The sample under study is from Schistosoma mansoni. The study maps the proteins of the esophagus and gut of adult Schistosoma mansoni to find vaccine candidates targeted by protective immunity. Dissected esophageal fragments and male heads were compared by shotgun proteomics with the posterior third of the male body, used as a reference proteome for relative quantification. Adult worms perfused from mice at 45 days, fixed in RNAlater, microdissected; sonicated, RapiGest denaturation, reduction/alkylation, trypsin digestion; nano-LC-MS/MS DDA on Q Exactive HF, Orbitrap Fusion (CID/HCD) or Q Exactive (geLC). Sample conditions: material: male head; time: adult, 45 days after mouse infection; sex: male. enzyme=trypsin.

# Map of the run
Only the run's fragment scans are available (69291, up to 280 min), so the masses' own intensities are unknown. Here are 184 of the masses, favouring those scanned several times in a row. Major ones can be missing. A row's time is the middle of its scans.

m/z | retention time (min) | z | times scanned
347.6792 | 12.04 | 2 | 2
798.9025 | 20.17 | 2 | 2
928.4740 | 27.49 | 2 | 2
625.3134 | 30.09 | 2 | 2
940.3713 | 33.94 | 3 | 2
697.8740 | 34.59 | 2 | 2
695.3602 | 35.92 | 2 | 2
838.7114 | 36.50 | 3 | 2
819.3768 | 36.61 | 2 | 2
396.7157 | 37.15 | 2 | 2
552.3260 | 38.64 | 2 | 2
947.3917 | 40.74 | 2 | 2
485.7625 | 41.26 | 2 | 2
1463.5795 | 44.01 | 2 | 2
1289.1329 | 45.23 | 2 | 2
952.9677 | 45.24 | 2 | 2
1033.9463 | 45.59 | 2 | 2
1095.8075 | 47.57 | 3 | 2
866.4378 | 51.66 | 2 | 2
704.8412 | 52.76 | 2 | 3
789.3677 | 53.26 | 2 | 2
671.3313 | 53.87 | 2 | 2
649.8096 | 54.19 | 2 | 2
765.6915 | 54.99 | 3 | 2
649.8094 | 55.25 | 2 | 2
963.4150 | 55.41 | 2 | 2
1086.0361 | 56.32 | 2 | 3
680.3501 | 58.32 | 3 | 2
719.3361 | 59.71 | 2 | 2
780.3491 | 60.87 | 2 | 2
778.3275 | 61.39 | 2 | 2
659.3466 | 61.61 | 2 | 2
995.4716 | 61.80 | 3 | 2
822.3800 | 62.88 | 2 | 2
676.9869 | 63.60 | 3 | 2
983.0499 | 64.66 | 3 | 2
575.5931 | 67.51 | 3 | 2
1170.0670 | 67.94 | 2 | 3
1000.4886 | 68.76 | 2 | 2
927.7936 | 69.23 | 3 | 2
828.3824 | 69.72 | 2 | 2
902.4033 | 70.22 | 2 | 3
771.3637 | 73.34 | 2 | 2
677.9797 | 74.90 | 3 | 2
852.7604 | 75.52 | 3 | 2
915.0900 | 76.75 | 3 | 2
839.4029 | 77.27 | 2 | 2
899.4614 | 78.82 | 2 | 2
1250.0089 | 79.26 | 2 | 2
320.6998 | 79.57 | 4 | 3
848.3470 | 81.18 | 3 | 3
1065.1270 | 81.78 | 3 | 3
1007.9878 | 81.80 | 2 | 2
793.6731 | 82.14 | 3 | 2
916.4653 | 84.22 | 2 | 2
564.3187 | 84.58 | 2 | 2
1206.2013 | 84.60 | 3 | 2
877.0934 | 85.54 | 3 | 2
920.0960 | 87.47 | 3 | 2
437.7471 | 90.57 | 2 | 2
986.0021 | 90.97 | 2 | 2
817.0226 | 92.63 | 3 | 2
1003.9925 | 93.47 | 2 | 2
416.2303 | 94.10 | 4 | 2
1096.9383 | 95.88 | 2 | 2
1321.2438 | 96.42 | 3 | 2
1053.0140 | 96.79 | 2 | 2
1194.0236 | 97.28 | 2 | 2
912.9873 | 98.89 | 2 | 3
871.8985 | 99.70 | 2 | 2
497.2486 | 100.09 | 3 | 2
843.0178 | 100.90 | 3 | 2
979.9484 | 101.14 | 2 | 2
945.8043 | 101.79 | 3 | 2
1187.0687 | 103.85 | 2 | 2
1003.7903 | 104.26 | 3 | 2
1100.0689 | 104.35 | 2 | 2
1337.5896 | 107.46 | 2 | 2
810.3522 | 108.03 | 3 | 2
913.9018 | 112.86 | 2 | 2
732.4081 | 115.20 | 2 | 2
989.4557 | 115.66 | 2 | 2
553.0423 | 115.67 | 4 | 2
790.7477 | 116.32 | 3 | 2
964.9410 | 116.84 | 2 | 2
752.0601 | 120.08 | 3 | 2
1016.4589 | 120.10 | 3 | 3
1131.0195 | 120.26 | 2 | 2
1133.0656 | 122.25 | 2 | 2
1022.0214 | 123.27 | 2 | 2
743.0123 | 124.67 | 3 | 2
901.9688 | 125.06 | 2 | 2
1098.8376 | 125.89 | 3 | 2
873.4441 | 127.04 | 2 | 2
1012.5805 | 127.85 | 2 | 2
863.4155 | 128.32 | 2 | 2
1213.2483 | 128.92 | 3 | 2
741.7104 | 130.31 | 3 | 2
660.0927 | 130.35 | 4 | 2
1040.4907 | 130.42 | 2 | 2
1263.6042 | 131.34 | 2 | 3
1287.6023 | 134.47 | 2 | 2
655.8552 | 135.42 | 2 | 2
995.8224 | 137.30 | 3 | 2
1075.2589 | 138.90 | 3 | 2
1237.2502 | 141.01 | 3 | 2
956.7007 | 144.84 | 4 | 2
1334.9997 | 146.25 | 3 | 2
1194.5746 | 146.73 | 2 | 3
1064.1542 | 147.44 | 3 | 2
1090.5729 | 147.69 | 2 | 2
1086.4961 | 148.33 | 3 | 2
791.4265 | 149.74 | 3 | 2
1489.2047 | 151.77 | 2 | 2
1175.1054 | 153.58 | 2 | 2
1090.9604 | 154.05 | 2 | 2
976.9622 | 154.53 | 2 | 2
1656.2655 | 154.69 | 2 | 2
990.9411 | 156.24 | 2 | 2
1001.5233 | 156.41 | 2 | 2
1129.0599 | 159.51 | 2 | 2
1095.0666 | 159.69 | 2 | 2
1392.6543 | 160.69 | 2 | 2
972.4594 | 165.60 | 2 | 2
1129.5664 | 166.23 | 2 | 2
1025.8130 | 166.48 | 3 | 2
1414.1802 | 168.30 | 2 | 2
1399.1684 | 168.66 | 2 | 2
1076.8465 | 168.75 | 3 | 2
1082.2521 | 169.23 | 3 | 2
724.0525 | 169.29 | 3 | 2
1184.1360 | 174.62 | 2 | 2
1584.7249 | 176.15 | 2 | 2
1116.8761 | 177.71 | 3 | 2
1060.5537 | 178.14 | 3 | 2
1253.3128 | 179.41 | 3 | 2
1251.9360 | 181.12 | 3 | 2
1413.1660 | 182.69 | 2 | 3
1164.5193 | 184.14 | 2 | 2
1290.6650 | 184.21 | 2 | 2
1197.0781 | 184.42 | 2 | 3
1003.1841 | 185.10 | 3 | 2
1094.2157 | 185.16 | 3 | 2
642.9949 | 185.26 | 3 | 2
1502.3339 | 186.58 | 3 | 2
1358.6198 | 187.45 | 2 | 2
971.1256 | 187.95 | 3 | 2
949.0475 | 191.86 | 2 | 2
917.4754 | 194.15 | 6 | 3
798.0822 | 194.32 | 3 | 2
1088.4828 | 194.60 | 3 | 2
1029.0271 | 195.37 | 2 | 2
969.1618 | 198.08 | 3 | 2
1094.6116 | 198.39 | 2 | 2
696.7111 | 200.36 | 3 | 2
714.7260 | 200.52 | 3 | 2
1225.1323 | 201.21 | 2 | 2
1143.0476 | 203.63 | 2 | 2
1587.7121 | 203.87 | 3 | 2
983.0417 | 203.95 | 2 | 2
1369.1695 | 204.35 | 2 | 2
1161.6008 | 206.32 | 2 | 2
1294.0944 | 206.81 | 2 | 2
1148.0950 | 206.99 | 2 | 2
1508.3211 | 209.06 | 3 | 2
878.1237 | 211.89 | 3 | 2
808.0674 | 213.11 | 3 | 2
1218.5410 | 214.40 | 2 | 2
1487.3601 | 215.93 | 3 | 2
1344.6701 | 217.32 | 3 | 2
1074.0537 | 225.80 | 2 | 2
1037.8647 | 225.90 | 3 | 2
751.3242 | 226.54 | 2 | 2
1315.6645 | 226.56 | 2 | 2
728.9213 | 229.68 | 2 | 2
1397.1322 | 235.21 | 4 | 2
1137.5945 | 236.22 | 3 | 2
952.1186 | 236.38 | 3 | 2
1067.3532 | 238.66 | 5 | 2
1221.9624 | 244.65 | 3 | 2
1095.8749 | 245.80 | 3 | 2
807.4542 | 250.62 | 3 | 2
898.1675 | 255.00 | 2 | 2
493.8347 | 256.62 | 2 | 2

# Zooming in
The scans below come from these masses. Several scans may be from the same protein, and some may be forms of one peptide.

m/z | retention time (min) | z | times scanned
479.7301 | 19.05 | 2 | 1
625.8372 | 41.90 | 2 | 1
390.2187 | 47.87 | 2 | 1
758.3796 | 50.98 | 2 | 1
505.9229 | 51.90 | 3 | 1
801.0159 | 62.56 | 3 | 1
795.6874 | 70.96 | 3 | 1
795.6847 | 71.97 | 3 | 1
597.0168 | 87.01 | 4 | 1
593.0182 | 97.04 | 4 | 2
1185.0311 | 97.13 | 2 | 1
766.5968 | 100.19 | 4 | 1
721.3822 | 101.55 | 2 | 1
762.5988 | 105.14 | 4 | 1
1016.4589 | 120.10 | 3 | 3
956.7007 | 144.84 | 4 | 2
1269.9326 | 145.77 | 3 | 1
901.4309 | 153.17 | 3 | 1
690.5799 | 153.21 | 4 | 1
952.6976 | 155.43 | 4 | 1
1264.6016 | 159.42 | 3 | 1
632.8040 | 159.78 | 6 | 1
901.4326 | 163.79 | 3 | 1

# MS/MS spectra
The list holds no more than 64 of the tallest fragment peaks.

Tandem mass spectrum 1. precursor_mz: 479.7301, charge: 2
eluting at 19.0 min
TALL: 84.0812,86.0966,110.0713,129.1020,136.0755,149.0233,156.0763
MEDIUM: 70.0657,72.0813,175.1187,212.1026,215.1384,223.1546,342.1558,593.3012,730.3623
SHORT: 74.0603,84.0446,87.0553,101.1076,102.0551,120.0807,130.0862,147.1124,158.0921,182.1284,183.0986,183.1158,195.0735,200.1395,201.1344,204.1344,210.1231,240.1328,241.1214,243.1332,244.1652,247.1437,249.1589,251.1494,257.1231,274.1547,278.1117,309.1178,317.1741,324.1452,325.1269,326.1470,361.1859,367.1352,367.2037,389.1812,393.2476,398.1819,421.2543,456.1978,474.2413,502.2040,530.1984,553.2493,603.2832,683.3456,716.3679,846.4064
Explained peaks: 70.0657 (imm P), 84.0812 (imm K-NH3), 87.0553 (imm N), 101.1076 (a1), 110.0713 (imm H), 136.0755 (imm Y), 156.0763 (y1), 243.1332 (b4-H2O²⁺), 274.1547 (b2-H2O), 324.1452 (y2-H2O), 326.1470 (NPN internal), 342.1558 (y2), 389.1812 (b3-NH3), 398.1819 (PNW internal), 456.1978 (y3), 553.2493 (y4)
Proposed sequence: KYNPNWH (prob. 0.65)
From: Probable dynein light chain (Q94748), if the peptide is right

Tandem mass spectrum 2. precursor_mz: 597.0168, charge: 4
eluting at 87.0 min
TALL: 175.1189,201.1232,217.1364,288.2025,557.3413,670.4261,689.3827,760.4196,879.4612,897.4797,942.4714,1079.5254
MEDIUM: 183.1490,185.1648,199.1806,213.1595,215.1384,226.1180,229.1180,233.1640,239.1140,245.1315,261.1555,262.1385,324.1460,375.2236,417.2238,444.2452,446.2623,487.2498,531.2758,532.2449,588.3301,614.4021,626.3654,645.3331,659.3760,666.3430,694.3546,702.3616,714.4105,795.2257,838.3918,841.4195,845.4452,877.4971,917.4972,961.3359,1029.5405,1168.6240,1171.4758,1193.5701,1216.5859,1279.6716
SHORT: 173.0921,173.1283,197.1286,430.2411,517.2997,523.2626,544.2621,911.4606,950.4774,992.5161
Explained peaks: 262.1385 (y2), 375.2236 (y3), 446.2623 (y4), 517.2997 (y5), 588.3301 (y6), 659.3760 (y7), 760.4196 (y8), 879.4612 (y9-H2O), 897.4797 (y9), 1168.6240 (y12), 1279.6716 (y13-H2O)
Proposed sequence: NADMHEDM[Oxidation]QETAVHTAAAALDK (prob. 0.50); else NADM[Oxidation]HEDMQETAVHTAAAALDK (prob. 0.40)
From: Probable dynein light chain (Q94748)

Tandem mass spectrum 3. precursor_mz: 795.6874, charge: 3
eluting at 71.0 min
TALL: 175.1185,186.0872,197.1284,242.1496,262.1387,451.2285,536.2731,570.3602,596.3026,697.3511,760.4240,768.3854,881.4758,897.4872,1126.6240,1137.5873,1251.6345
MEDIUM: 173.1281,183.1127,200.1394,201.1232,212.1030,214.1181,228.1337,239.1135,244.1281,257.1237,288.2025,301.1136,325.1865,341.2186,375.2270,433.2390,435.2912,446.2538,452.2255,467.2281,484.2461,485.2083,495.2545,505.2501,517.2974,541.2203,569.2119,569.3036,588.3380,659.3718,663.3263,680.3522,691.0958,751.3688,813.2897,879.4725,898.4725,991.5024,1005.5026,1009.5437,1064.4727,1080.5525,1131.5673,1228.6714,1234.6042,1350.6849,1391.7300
Explained peaks: 186.0872 (b2), 214.1181 (AAA internal), 244.1281 (y2-H2O), 262.1387 (y2), 301.1136 (b3), 375.2270 (y3), 446.2538 (y4), 517.2974 (y5), 541.2203 (a5), 569.2119 (b5), 588.3380 (y6), 659.3718 (y7), 760.4240 (y8), 813.2897 (b7), 879.4725 (y9-H2O), 897.4872 (y9)
Proposed sequence: NADMHEDM[Oxidation]QETAVHTAAAALDK (prob. 0.98)
From: Probable dynein light chain (Q94748)
Another precursor seems to contribute: AAVVNGAQLATYSQAK [z=2] - 242.1496 (b3), 341.2186 (b4), 433.2390 (y4), 596.3026 (y5), 697.3511 (y6), 768.3854 (y7), 881.4758 (y8), 1137.5873 (y11), 1251.6345 (y12)

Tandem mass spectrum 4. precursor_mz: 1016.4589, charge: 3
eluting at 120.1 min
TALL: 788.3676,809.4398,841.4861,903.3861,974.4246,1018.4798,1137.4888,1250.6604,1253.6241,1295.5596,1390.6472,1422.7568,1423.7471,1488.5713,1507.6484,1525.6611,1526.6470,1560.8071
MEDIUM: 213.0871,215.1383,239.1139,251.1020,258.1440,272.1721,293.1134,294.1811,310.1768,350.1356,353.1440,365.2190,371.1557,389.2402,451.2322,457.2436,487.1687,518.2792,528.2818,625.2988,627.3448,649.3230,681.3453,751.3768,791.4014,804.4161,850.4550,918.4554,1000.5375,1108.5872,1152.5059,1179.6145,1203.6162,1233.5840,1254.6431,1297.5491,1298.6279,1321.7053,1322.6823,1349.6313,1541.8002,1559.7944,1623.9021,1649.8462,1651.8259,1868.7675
Explained peaks: 258.1440 (y2-H2O), 389.2402 (y3), 518.2792 (y4), 681.3453 (y5), 809.4398 (y6), 1108.5872 (y9), 1179.6145 (y10), 1250.6604 (y11), 1321.7053 (y12), 1422.7568 (y13), 1488.5713 (b13), 1541.8002 (y14-H2O), 1559.7944 (y14), 1560.8071 (y14 M+1), 1868.7675 (b17)
Proposed sequence: NADMHEDM[Oxidation]QETAVHTAAAALDKYEIEK (prob. 0.45); else NADM[Oxidation]HEDMQETAVHTAAAALDKYEIEK (prob. 0.40)
From: Probable dynein light chain (Q94748)

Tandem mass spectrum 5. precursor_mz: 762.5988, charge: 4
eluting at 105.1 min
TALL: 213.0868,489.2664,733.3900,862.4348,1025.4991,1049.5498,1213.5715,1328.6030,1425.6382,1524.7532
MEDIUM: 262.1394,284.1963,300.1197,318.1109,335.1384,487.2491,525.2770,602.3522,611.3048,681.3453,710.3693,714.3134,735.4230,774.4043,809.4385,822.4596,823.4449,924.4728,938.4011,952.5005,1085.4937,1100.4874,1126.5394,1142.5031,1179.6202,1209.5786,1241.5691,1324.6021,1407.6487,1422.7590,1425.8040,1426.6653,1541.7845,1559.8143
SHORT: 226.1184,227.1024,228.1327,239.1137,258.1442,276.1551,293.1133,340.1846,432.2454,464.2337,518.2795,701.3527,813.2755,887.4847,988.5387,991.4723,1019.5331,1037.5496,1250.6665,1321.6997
Relative to scan 3, this peptide measures about 662.33 Da heavier. The peaks in common include that scan's b7. Moved by the same mass: scan 3's y2 to 924.4728 (y7 here), y3 to 1037.5496 (y8 here), y5 to 1179.6202 (y10 here), y6 to 1250.6665 (y11 here), y7 to 1321.6997 (y12 here).
Explained peaks: 258.1442 (y2-H2O), 276.1551 (y2), 518.2795 (y4), 681.3453 (y5), 809.4385 (y6), 813.2755 (b7), 924.4728 (y7), 1019.5331 (y8-H2O), 1037.5496 (y8), 1179.6202 (y10), 1250.6665 (y11), 1321.6997 (y12), 1422.7590 (y13), 1541.7845 (y14-H2O), 1559.8143 (y14)
Proposed sequence: NADMHEDM[Oxidation]QETAVHTAAAALDKYEIEK (prob. 0.85)
From: Probable dynein light chain (Q94748)
Another precursor seems to contribute: VPDSTYEMIGGLDK [z=2] - 262.1394 (y2), 432.2454 (y4), 489.2664 (y5), 602.3522 (y6), 733.3900 (y7), 862.4348 (y8), 1025.4991 (y9), 1126.5394 (y10), 1213.5715 (y11), 1328.6030 (y12)

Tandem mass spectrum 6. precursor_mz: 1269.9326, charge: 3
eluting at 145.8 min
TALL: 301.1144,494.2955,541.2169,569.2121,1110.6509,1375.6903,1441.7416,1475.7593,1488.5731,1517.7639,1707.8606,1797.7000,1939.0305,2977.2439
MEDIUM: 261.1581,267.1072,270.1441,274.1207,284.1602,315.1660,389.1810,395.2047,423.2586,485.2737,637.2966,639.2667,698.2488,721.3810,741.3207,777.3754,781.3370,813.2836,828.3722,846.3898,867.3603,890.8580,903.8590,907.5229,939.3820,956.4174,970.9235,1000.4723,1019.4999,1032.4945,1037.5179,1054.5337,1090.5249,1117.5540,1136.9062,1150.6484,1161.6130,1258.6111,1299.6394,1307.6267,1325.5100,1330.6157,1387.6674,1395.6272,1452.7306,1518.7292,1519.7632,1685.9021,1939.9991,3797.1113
Compared with scan 5, the neutral mass is about 760.41 Da heavier. Shared peaks include scan 5's b7. Shifted by that mass: that scan's y5 to 1441.7416 (y12 here), y10 to 1939.9991 (y17 here).
Explained peaks: 301.1144 (b3), 315.1660 (TAAA internal), 423.2586 (y3), 494.2955 (y4), 541.2169 (a5), 569.2121 (b5), 698.2488 (b6), 721.3810 (y12²⁺), 813.2836 (b7), 890.8580 (b16-NH3²⁺), 907.5229 (y8), 1325.5100 (b12-CH4SO), 1441.7416 (y12), 1488.5731 (b13), 1797.7000 (b16), 1939.9991 (y17)
Proposed sequence: NADMHEDM[Oxidation]QETAVHTAAAALDKYEIEKDVAAYIK (prob. 0.90)
From: Probable dynein light chain (Q94748)

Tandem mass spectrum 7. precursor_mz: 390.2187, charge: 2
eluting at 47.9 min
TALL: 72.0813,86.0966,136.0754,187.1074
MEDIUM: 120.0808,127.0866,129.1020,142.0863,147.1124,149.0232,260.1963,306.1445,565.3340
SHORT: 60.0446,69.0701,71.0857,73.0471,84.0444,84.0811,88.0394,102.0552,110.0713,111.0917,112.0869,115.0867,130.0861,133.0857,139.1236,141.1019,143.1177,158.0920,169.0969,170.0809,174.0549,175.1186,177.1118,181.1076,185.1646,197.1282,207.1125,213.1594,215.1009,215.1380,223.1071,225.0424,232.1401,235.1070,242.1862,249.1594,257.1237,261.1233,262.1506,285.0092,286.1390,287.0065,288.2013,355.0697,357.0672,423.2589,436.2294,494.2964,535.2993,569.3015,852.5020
Explained peaks: 72.0813 (imm V), 84.0811 (imm K-NH3), 86.0966 (imm L/I), 88.0394 (a1), 129.1020 (y1-H2O), 130.0861 (y1-NH3), 136.0754 (imm Y), 147.1124 (y1), 187.1074 (a2), 207.1125 (AY-CO internal), 215.1009 (b2), 235.1070 (AY internal), 242.1862 (y2-H2O), 260.1963 (y2), 286.1390 (b3), 306.1445 (AAY internal), 423.2589 (y3), 494.2964 (y4), 565.3340 (y5)
Proposed sequence: DVAAYIK (prob. 0.98)
From: Probable dynein light chain (Q94748)

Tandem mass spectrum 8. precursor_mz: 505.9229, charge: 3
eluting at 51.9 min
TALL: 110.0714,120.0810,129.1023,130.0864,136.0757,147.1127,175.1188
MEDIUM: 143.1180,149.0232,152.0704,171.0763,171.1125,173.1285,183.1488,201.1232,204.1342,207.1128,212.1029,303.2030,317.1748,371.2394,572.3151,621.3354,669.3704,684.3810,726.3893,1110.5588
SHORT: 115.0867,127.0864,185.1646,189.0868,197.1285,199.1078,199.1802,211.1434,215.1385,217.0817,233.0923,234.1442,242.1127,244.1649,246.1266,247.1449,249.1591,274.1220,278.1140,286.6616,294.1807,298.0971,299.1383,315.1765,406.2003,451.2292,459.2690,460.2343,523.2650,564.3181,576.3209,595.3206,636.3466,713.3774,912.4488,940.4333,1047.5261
Explained peaks: 110.0714 (imm H), 129.1023 (y1-H2O), 130.0864 (y1-NH3), 136.0757 (imm Y), 147.1127 (y1), 204.1342 (y2), 303.2030 (y3), 576.3209 (y5), 713.3774 (y6), 1110.5588 (y9)
Proposed sequence: KYNPNWHC[Carbamidomethyl]IVGK (prob. 0.99)
From: Probable dynein light chain (Q94748)

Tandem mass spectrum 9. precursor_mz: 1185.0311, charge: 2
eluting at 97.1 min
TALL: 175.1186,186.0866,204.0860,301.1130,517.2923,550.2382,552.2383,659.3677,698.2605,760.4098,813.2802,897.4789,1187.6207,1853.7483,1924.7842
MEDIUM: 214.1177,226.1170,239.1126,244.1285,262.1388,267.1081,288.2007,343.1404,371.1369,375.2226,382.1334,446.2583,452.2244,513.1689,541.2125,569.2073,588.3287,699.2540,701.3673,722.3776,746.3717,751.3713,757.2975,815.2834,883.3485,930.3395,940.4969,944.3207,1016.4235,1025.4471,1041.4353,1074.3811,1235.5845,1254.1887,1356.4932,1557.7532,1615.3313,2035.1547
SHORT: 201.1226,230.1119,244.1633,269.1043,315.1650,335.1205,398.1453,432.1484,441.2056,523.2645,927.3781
Compared with scan 3, the neutral mass is about 15.99 Da lighter. The peaks in common include that scan's y2, y3, y4, y5, y6, y7, y8 and y9.
Explained peaks: 186.0866 (b2), 214.1177 (AAA internal), 244.1285 (y2-H2O), 262.1388 (y2), 301.1130 (b3), 315.1650 (TAAA internal), 375.2226 (y3), 382.1334 (HED internal), 398.1453 (MHE internal), 432.1484 (b4), 446.2583 (y4), 517.2923 (y5), 541.2125 (a5), 569.2073 (b5), 588.3287 (y6), 659.3677 (y7), 698.2605 (b6), 760.4098 (y8), 813.2802 (b7), 897.4789 (y9), 944.3207 (b8), 1356.4932 (b12-NH3)
Proposed sequence: NADMHEDMQETAVHTAAAALDK (prob. 0.99)
From: Probable dynein light chain (Q94748)

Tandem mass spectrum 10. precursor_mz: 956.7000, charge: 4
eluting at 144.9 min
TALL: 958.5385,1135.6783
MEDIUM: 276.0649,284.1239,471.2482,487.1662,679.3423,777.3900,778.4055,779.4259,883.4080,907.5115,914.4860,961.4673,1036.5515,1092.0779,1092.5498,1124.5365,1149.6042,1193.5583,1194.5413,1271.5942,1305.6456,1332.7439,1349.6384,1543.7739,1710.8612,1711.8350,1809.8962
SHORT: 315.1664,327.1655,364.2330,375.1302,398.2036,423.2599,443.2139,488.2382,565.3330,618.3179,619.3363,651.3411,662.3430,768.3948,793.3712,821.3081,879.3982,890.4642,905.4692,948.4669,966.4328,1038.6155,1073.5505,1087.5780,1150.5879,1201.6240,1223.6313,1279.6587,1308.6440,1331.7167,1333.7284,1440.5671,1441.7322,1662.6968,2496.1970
Against scan 6, this peptide measures about 15.99 Da heavier. Recurring here: scan 6's y3, y8 and y12.
Explained peaks: 423.2599 (y3), 565.3330 (y5), 779.4259 (y7), 821.3081 (b14²⁺), 890.4642 (y15-H2O²⁺), 907.5115 (y8), 1036.5515 (y9), 1092.0779 (y20²⁺), 1201.6240 (y22-NH3²⁺), 1440.5671 (b13-CH4SO), 1441.7322 (y12)
Proposed sequence: NADM[Oxidation]HEDM[Oxidation]QETAVHTAAAALDKYEIEKDVAAYIK (prob. 0.60)
From: Probable dynein light chain (Q94748), if the peptide is right

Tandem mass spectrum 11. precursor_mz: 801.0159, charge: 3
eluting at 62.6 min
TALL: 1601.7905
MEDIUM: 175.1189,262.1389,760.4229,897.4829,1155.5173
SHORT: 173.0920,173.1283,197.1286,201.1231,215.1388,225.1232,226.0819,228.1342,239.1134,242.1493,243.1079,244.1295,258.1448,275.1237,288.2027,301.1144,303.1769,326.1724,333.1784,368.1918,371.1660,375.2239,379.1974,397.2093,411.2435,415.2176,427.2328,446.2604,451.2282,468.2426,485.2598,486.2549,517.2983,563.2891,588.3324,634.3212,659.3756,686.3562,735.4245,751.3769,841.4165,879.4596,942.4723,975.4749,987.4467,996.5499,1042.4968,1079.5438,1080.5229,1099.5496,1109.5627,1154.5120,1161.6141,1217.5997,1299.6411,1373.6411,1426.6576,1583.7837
Compared with scan 3, this peptide measures about 15.99 Da heavier. Recurring here: scan 3's y2, y3, y4, y5, y6, y7, y8 and y9.
Explained peaks: 244.1295 (y2-H2O), 262.1389 (y2), 301.1144 (b3), 375.2239 (y3), 446.2604 (y4), 517.2983 (y5), 588.3324 (y6), 659.3756 (y7), 760.4229 (y8), 879.4596 (y9-H2O), 897.4829 (y9), 996.5499 (y10)
Proposed sequence: NADM[Oxidation]HEDM[Oxidation]QETAVHTAAAALDK (prob. 0.90)
From: Probable dynein light chain (Q94748)

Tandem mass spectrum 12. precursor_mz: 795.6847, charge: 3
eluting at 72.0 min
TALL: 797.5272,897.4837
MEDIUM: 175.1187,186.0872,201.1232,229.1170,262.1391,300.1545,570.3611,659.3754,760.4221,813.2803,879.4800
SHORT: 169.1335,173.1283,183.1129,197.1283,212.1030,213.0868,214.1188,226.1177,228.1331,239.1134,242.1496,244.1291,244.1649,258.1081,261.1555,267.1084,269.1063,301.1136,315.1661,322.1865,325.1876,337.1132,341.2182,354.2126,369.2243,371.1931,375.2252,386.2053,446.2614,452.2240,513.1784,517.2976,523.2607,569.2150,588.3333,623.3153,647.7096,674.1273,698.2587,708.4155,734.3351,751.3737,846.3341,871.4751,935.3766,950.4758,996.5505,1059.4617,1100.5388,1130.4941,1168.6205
Same precursor as scan 3. Shared peaks include that scan's y2, y3, y4, y5, y6, y7, y8 and y9.
Explained peaks: 186.0872 (b2), 214.1188 (AAA internal), 244.1291 (y2-H2O), 262.1391 (y2), 300.1545 (ALD internal), 301.1136 (b3), 315.1661 (TAAA internal), 371.1931 (AALD internal), 375.2252 (y3), 446.2614 (y4), 513.1784 (DMHE internal), 517.2976 (y5), 569.2150 (b5), 588.3333 (y6), 659.3754 (y7), 698.2587 (b6), 760.4221 (y8), 813.2803 (b7), 879.4800 (y9-H2O), 897.4837 (y9), 996.5505 (y10), 1168.6205 (y12)
Proposed sequence: NADMHEDM[Oxidation]QETAVHTAAAALDK (prob. 0.99)
From: Probable dynein light chain (Q94748)

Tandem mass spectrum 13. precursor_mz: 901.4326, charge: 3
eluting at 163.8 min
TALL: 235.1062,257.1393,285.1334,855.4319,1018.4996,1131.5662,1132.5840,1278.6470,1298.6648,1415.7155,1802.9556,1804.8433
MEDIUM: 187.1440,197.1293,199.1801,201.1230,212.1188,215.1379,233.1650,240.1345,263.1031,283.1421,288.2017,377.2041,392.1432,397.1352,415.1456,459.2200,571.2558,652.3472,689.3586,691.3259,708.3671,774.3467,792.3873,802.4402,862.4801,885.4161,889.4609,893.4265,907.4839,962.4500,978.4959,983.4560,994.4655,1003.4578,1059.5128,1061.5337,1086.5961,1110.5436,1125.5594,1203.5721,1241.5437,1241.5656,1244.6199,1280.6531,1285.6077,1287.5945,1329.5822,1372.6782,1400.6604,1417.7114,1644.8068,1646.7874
Explained peaks: 257.1393 (a2), 285.1334 (b2), 571.2558 (b10-H2O²⁺), 691.3259 (b6), 708.3671 (y5), 774.3467 (b7-H2O), 855.4319 (y6), 1018.4996 (y7), 1131.5662 (y8), 1278.6470 (y9), 1287.5945 (b11), 1415.7155 (y10), 1644.8068 (y12)
Proposed sequence: HFGSYVTHETQHFIYFYLQER (prob. 0.90)
From: Probable dynein light chain (Q94748)

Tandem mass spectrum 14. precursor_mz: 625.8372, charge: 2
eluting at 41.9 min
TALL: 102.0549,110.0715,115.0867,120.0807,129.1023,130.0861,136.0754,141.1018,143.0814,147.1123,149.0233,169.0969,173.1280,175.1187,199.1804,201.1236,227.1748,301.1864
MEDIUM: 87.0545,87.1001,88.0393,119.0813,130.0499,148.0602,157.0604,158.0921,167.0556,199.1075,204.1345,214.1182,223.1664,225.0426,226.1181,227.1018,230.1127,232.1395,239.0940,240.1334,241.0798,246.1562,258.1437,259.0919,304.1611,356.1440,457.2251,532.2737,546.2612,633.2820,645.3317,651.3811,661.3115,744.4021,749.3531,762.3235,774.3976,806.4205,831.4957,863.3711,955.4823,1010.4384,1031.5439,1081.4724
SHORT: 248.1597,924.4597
Explained peaks: 88.0393 (imm D), 102.0549 (imm E), 115.0867 (a2), 129.1023 (y1-H2O), 130.0861 (y1-NH3), 136.0754 (imm Y), 143.0814 (b2), 147.1123 (y1), 214.1182 (b3), 258.1437 (y2-H2O), 924.4597 (y7)
Proposed sequence: AAALDKYEIEK (prob. 0.45)
From: Probable dynein light chain (Q94748), if the peptide is right

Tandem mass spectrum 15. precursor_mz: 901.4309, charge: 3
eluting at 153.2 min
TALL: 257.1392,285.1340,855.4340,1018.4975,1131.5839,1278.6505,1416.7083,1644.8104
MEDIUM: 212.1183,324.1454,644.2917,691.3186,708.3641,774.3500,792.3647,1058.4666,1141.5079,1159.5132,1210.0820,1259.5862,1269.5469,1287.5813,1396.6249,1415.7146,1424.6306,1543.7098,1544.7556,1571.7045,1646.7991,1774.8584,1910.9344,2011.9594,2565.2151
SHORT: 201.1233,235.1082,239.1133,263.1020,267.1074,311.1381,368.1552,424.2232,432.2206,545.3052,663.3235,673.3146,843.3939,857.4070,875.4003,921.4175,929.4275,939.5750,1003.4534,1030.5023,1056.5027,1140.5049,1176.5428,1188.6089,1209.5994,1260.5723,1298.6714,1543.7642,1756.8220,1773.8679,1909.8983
Same precursor as scan 13, but 11 min earlier. Recurring here: scan 13's b11, y5, y6, y7, y8, y9, y10 and y12.
Explained peaks: 201.1233 (VT internal), 239.1133 (TH internal), 257.1392 (a2), 267.1074 (HE internal), 285.1340 (b2), 311.1381 (YF internal), 324.1454 (b3-H2O), 368.1552 (THE internal), 424.2232 (FIY internal), 432.2206 (y3), 545.3052 (y4), 644.2917 (b11²⁺), 663.3235 (a6), 673.3146 (b6-H2O), 691.3186 (b6), 708.3641 (y5), 774.3500 (b7-H2O), 792.3647 (b7), 855.4340 (y6), 929.4275 (b8), 1018.4975 (y7), 1058.4666 (b9), 1131.5839 (y8), 1141.5079 (b10-H2O), 1159.5132 (b10), 1259.5862 (a11), 1269.5469 (b11-H2O), 1278.6505 (y9), 1287.5813 (b11), 1415.7146 (y10), 1424.6306 (b12), 1543.7098 (a13), 1543.7642 (y11), 1544.7556 (y11 M+1), 1571.7045 (b13), 1644.8104 (y12), 1756.8220 (y13-NH3), 1773.8679 (y13), 1910.9344 (y14), 2011.9594 (y15), 2565.2151 (y20)
Proposed sequence: HFGSYVTHETQHFIYFYLQER (prob. 0.99)
From: Probable dynein light chain (Q94748)

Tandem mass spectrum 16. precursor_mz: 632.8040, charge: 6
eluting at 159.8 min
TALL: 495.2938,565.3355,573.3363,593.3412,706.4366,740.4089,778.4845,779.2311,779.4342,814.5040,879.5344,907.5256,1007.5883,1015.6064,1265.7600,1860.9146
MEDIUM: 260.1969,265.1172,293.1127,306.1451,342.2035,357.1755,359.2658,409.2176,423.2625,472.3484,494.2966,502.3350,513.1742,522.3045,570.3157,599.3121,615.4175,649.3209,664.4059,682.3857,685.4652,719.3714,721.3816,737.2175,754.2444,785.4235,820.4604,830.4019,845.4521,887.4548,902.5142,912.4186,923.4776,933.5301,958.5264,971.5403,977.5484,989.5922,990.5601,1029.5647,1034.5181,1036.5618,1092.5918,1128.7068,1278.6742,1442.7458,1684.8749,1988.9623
Against scan 6, the neutral mass is about 16.00 Da lighter. Recurring here: that scan's y3, y4, y8 and y12²⁺.
Explained peaks: 260.1969 (y2), 423.2625 (y3), 494.2966 (y4), 565.3355 (y5), 664.4059 (y6), 721.3816 (y12²⁺), 779.4342 (y7), 785.4235 (y13²⁺), 907.5256 (y8), 1036.5618 (y9), 1278.6742 (y11), 1684.8749 (y14)
Proposed sequence: NADMHEDMQETAVHTAAAALDKYEIEKDVAAYIK (prob. 0.90)
From: Probable dynein light chain (Q94748)

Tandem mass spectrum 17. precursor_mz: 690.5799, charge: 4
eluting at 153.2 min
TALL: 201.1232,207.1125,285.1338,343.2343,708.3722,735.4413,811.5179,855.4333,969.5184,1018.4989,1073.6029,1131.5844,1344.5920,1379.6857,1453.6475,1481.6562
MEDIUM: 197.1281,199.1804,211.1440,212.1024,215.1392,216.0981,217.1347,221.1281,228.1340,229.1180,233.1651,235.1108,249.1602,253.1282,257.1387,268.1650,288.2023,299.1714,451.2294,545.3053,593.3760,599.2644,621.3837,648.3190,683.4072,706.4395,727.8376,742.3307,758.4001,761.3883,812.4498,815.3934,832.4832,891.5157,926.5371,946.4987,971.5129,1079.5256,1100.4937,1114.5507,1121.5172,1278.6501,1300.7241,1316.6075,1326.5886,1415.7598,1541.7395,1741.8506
Explained peaks: 257.1387 (a2), 285.1338 (b2), 545.3053 (y4), 708.3722 (y5), 855.4333 (y6), 1018.4989 (y7), 1114.5507 (y8-NH3), 1131.5844 (y8), 1278.6501 (y9), 1316.6075 (a11), 1326.5886 (b11-H2O), 1344.5920 (b11), 1481.6562 (b12)
Proposed sequence: HFGSYVTH[Carbamidomethyl]ETQHFIYFYLQER (prob. 0.25); else HFGSYVTHE[Carbamidomethyl]TQHFIYFYLQER (prob. 0.10)
From: Probable dynein light chain (Q94748), if the peptide is right

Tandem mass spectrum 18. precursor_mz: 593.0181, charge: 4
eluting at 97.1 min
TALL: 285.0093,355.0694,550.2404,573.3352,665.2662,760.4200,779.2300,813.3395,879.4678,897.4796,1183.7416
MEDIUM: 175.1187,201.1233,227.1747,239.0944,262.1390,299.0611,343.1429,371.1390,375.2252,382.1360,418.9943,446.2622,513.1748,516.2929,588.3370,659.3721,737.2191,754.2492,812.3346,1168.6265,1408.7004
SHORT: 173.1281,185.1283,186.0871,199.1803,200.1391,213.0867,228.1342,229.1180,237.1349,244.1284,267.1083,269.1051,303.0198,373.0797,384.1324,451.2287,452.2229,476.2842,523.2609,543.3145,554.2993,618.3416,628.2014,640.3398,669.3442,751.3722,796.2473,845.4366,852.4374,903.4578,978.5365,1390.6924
The same neutral mass as scan 9, in a different charge state and at about the same time. The peaks in common include that scan's b2, y2, y3, y4, y6, y7, y8 and y9.
Explained peaks: 186.0871 (b2), 244.1284 (y2-H2O), 262.1390 (y2), 375.2252 (y3), 382.1360 (HED internal), 384.1324 (DMH internal), 446.2622 (y4), 513.1748 (DMHE internal), 588.3370 (y6), 640.3398 (y13-H2O²⁺), 659.3721 (y7), 760.4200 (y8), 796.2473 (b7-NH3), 879.4678 (y9-H2O), 897.4796 (y9), 978.5365 (y10-H2O), 1168.6265 (y12), 1408.7004 (y14-NH3)
Proposed sequence: NADMHEDMQETAVHTAAAALDK (prob. 0.90)
From: Probable dynein light chain (Q94748)

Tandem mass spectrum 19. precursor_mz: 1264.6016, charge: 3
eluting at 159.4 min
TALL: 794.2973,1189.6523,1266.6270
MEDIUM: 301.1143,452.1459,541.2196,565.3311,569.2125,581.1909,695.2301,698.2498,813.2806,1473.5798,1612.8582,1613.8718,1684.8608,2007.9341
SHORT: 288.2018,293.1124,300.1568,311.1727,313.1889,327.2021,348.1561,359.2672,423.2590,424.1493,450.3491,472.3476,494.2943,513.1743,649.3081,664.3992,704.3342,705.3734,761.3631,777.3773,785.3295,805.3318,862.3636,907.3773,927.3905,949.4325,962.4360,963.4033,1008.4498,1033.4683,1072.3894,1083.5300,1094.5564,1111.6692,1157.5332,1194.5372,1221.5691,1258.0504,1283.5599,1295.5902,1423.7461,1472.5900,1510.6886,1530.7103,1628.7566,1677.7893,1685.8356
The same neutral mass as scan 16, at another charge and at about the same time. Shared peaks include scan 16's y3, y4, y5, y6 and y14.
Explained peaks: 301.1143 (b3), 423.2590 (y3), 494.2943 (y4), 541.2196 (a5), 565.3311 (y5), 569.2125 (b5), 664.3992 (y6), 698.2498 (b6), 805.3318 (b14²⁺), 813.2806 (b7), 1072.3894 (b9), 1423.7461 (y12-H2O), 1472.5900 (b13), 1684.8608 (y14)
Proposed sequence: NADMHEDMQETAVHTAAAALDKYEIEKDVAAYIK (prob. 0.90)
From: Probable dynein light chain (Q94748)

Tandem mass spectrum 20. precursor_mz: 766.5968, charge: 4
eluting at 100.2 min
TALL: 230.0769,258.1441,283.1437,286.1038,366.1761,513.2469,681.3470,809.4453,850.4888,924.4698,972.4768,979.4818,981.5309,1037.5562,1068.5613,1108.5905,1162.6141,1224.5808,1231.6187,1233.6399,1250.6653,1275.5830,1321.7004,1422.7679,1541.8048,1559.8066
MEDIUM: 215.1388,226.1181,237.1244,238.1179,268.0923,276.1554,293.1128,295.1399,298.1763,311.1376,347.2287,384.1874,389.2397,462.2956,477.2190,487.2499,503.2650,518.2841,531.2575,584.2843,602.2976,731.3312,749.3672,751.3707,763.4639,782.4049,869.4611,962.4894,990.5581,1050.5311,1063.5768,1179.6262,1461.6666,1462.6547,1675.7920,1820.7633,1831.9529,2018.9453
Relative to scan 5, the neutral mass is about 15.99 Da heavier. Shared peaks include that scan's y5, y6, y7, y8, y10, y11, y12 and y14.
Explained peaks: 258.1441 (y2-H2O), 276.1554 (y2), 293.1128 (b5²⁺), 389.2397 (y3), 518.2841 (y4), 681.3470 (y5), 809.4453 (y6), 924.4698 (y7), 1037.5562 (y8), 1108.5905 (y9), 1162.6141 (y10-NH3), 1179.6262 (y10), 1233.6399 (y11-NH3), 1250.6653 (y11), 1321.7004 (y12), 1541.8048 (y14-H2O), 1559.8066 (y14), 1820.7633 (b17-CH4SO)
Proposed sequence: NADM[Oxidation]HEDM[Oxidation]QETAVHTAAAALDKYEIEK (prob. 0.99)
From: Probable dynein light chain (Q94748)

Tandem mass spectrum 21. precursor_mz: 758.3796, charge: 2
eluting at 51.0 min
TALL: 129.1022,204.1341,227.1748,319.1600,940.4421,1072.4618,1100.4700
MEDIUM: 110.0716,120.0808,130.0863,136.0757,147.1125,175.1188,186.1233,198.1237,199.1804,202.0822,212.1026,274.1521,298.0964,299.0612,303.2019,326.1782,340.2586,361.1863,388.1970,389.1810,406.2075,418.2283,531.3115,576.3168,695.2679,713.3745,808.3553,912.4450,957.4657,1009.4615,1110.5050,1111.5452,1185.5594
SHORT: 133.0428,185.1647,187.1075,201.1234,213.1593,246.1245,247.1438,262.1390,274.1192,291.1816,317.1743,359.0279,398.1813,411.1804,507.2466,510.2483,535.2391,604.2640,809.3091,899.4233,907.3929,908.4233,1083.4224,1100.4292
The same neutral mass as scan 8, at another charge. Recurring here: scan 8's y1, y2, y3, y5 and y6.
Explained peaks: 110.0716 (imm H), 129.1022 (y1-H2O), 130.0863 (y1-NH3), 133.0428 (imm C(cam)), 136.0757 (imm Y), 147.1125 (y1), 186.1233 (y2-H2O), 187.1075 (y2-NH3), 204.1341 (y2), 274.1521 (b2-H2O), 303.2019 (y3), 388.1970 (b3-H2O), 389.1810 (b3-NH3), 398.1813 (PNW internal), 406.2075 (b3), 411.1804 (HC[Carbamidomethyl]I internal), 507.2466 (y8²⁺), 510.2483 (HC[Carbamidomethyl]IV internal), 535.2391 (PNWH internal), 576.3168 (y5), 695.2679 (PNWHC[Carbamidomethyl] internal), 713.3745 (y6), 808.3553 (PNWHC[Carbamidomethyl]I internal), 912.4450 (a7), 940.4421 (b7), 1100.4700 (b8)
Proposed sequence: KYNPNWHC[Carbamidomethyl]IVGK (prob. 0.99)
From: Probable dynein light chain (Q94748)

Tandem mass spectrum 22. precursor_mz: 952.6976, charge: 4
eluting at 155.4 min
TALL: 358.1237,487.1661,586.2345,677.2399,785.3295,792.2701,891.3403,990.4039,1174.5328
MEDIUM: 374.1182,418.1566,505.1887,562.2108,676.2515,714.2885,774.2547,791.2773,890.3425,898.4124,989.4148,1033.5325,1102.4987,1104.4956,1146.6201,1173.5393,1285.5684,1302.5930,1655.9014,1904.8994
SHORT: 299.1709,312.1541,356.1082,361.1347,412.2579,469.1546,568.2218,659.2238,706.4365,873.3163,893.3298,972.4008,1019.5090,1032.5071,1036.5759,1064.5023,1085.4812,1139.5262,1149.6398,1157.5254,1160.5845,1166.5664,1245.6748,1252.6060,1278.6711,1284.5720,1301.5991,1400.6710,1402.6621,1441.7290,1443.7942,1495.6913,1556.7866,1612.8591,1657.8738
Explained peaks: 890.3425 (b16-H2O²⁺), 1036.5759 (y9), 1149.6398 (y10), 1160.5845 (y21²⁺), 1245.6748 (y23²⁺), 1278.6711 (y11), 1441.7290 (y12)
Proposed sequence: NADMHEDM[Oxidation]QETAVHTAAAALDKYEIEKDVAAYIK (prob. 0.40); else NADM[Oxidation]HEDMQETAVHTAAAALDKYEIEKDVAAYIK (prob. 0.20)
From: Probable dynein light chain (Q94748), if the peptide is right

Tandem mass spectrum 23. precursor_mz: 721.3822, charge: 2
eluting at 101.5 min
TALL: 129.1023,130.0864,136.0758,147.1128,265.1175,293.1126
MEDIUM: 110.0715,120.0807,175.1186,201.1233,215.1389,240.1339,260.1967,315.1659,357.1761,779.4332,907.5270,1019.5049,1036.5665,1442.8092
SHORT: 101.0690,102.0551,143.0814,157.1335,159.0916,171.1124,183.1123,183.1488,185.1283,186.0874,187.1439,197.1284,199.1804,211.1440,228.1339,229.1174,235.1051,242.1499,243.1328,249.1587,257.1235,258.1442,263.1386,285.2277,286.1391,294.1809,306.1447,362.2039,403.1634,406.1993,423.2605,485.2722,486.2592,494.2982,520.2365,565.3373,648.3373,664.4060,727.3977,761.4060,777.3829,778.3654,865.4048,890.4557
Relative to scan 7, the neutral mass is about 662.33 Da heavier. The peaks in common include that scan's y1, y2, y3, y4 and y5.
Explained peaks: 102.0551 (imm E), 129.1023 (y1-H2O), 130.0864 (y1-NH3), 136.0758 (imm Y), 143.0814 (AA internal), 147.1128 (y1), 171.1124 (VA internal), 215.1389 (EI-CO internal), 240.1339 (EK-H2O internal), 242.1499 (VAA internal), 243.1328 (EI internal), 258.1442 (EK internal), 260.1967 (y2), 265.1175 (a2), 286.1391 (DVA internal), 293.1126 (b2), 306.1447 (AAY internal), 357.1761 (DVAA internal), 406.1993 (b3), 423.2605 (y3), 486.2592 (IEKD internal), 494.2982 (y4), 565.3373 (y5), 648.3373 (b11²⁺), 664.4060 (y6), 778.3654 (b6), 779.4332 (y7), 907.5270 (y8), 1019.5049 (b9), 1036.5665 (y9)
Proposed sequence: YEIEKDVAAYIK (prob. 0.99)
From: Probable dynein light chain (Q94748)

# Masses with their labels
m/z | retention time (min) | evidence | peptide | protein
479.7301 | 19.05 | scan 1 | KYNPNWH (uncertain) | Probable dynein light chain (Q94748), if the peptide is right
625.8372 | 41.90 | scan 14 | AAALDKYEIEK (only a guess) | Probable dynein light chain (Q94748), if the peptide is right
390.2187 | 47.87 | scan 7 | DVAAYIK | Probable dynein light chain (Q94748)
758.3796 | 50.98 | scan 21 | KYNPNWHC[Carbamidomethyl]IVGK | Probable dynein light chain (Q94748)
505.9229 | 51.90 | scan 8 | KYNPNWHC[Carbamidomethyl]IVGK | Probable dynein light chain (Q94748)
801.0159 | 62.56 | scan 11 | NADM[Oxidation]HEDM[Oxidation]QETAVHTAAAALDK | Probable dynein light chain (Q94748)
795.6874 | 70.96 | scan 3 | NADMHEDM[Oxidation]QETAVHTAAAALDK | Probable dynein light chain (Q94748)
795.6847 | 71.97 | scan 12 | NADMHEDM[Oxidation]QETAVHTAAAALDK | Probable dynein light chain (Q94748)
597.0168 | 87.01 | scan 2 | NADMHEDM[Oxidation]QETAVHTAAAALDK (site uncertain) | Probable dynein light chain (Q94748)
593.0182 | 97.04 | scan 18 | NADMHEDMQETAVHTAAAALDK | Probable dynein light chain (Q94748)
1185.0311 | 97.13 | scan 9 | NADMHEDMQETAVHTAAAALDK | Probable dynein light chain (Q94748)
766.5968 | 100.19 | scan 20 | NADM[Oxidation]HEDM[Oxidation]QETAVHTAAAALDKYEIEK | Probable dynein light chain (Q94748)
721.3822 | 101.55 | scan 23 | YEIEKDVAAYIK | Probable dynein light chain (Q94748)
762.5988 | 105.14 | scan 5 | NADMHEDM[Oxidation]QETAVHTAAAALDKYEIEK | Probable dynein light chain (Q94748)
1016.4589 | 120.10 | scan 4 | NADMHEDM[Oxidation]QETAVHTAAAALDKYEIEK (site uncertain) | Probable dynein light chain (Q94748)
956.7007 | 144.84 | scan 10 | NADM[Oxidation]HEDM[Oxidation]QETAVHTAAAALDKYEIEKDVAAYIK (uncertain) | Probable dynein light chain (Q94748), if the peptide is right
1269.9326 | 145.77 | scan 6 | NADMHEDM[Oxidation]QETAVHTAAAALDKYEIEKDVAAYIK | Probable dynein light chain (Q94748)
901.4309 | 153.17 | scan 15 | HFGSYVTHETQHFIYFYLQER | Probable dynein light chain (Q94748)
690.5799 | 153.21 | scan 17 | HFGSYVTH[Carbamidomethyl]ETQHFIYFYLQER (only a guess) | Probable dynein light chain (Q94748), if the peptide is right
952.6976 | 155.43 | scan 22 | NADMHEDM[Oxidation]QETAVHTAAAALDKYEIEKDVAAYIK (only a guess) | Probable dynein light chain (Q94748), if the peptide is right
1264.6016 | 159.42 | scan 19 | NADMHEDMQETAVHTAAAALDKYEIEKDVAAYIK | Probable dynein light chain (Q94748)
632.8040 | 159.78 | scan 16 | NADMHEDMQETAVHTAAAALDKYEIEKDVAAYIK | Probable dynein light chain (Q94748)
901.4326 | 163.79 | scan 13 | HFGSYVTHETQHFIYFYLQER | Probable dynein light chain (Q94748)

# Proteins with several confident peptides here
- Scans 2, 3, 4, 5, 6, 7, 8, 9, 11, 12, 13, 15, 16, 18, 19, 20, 21 and 23: 7 peptides of Probable dynein light chain (Q94748). These scans cover residues 10-43 and 49-81 of its 89 residues. Scans 1, 10, 14, 17 and 22 may belong here too.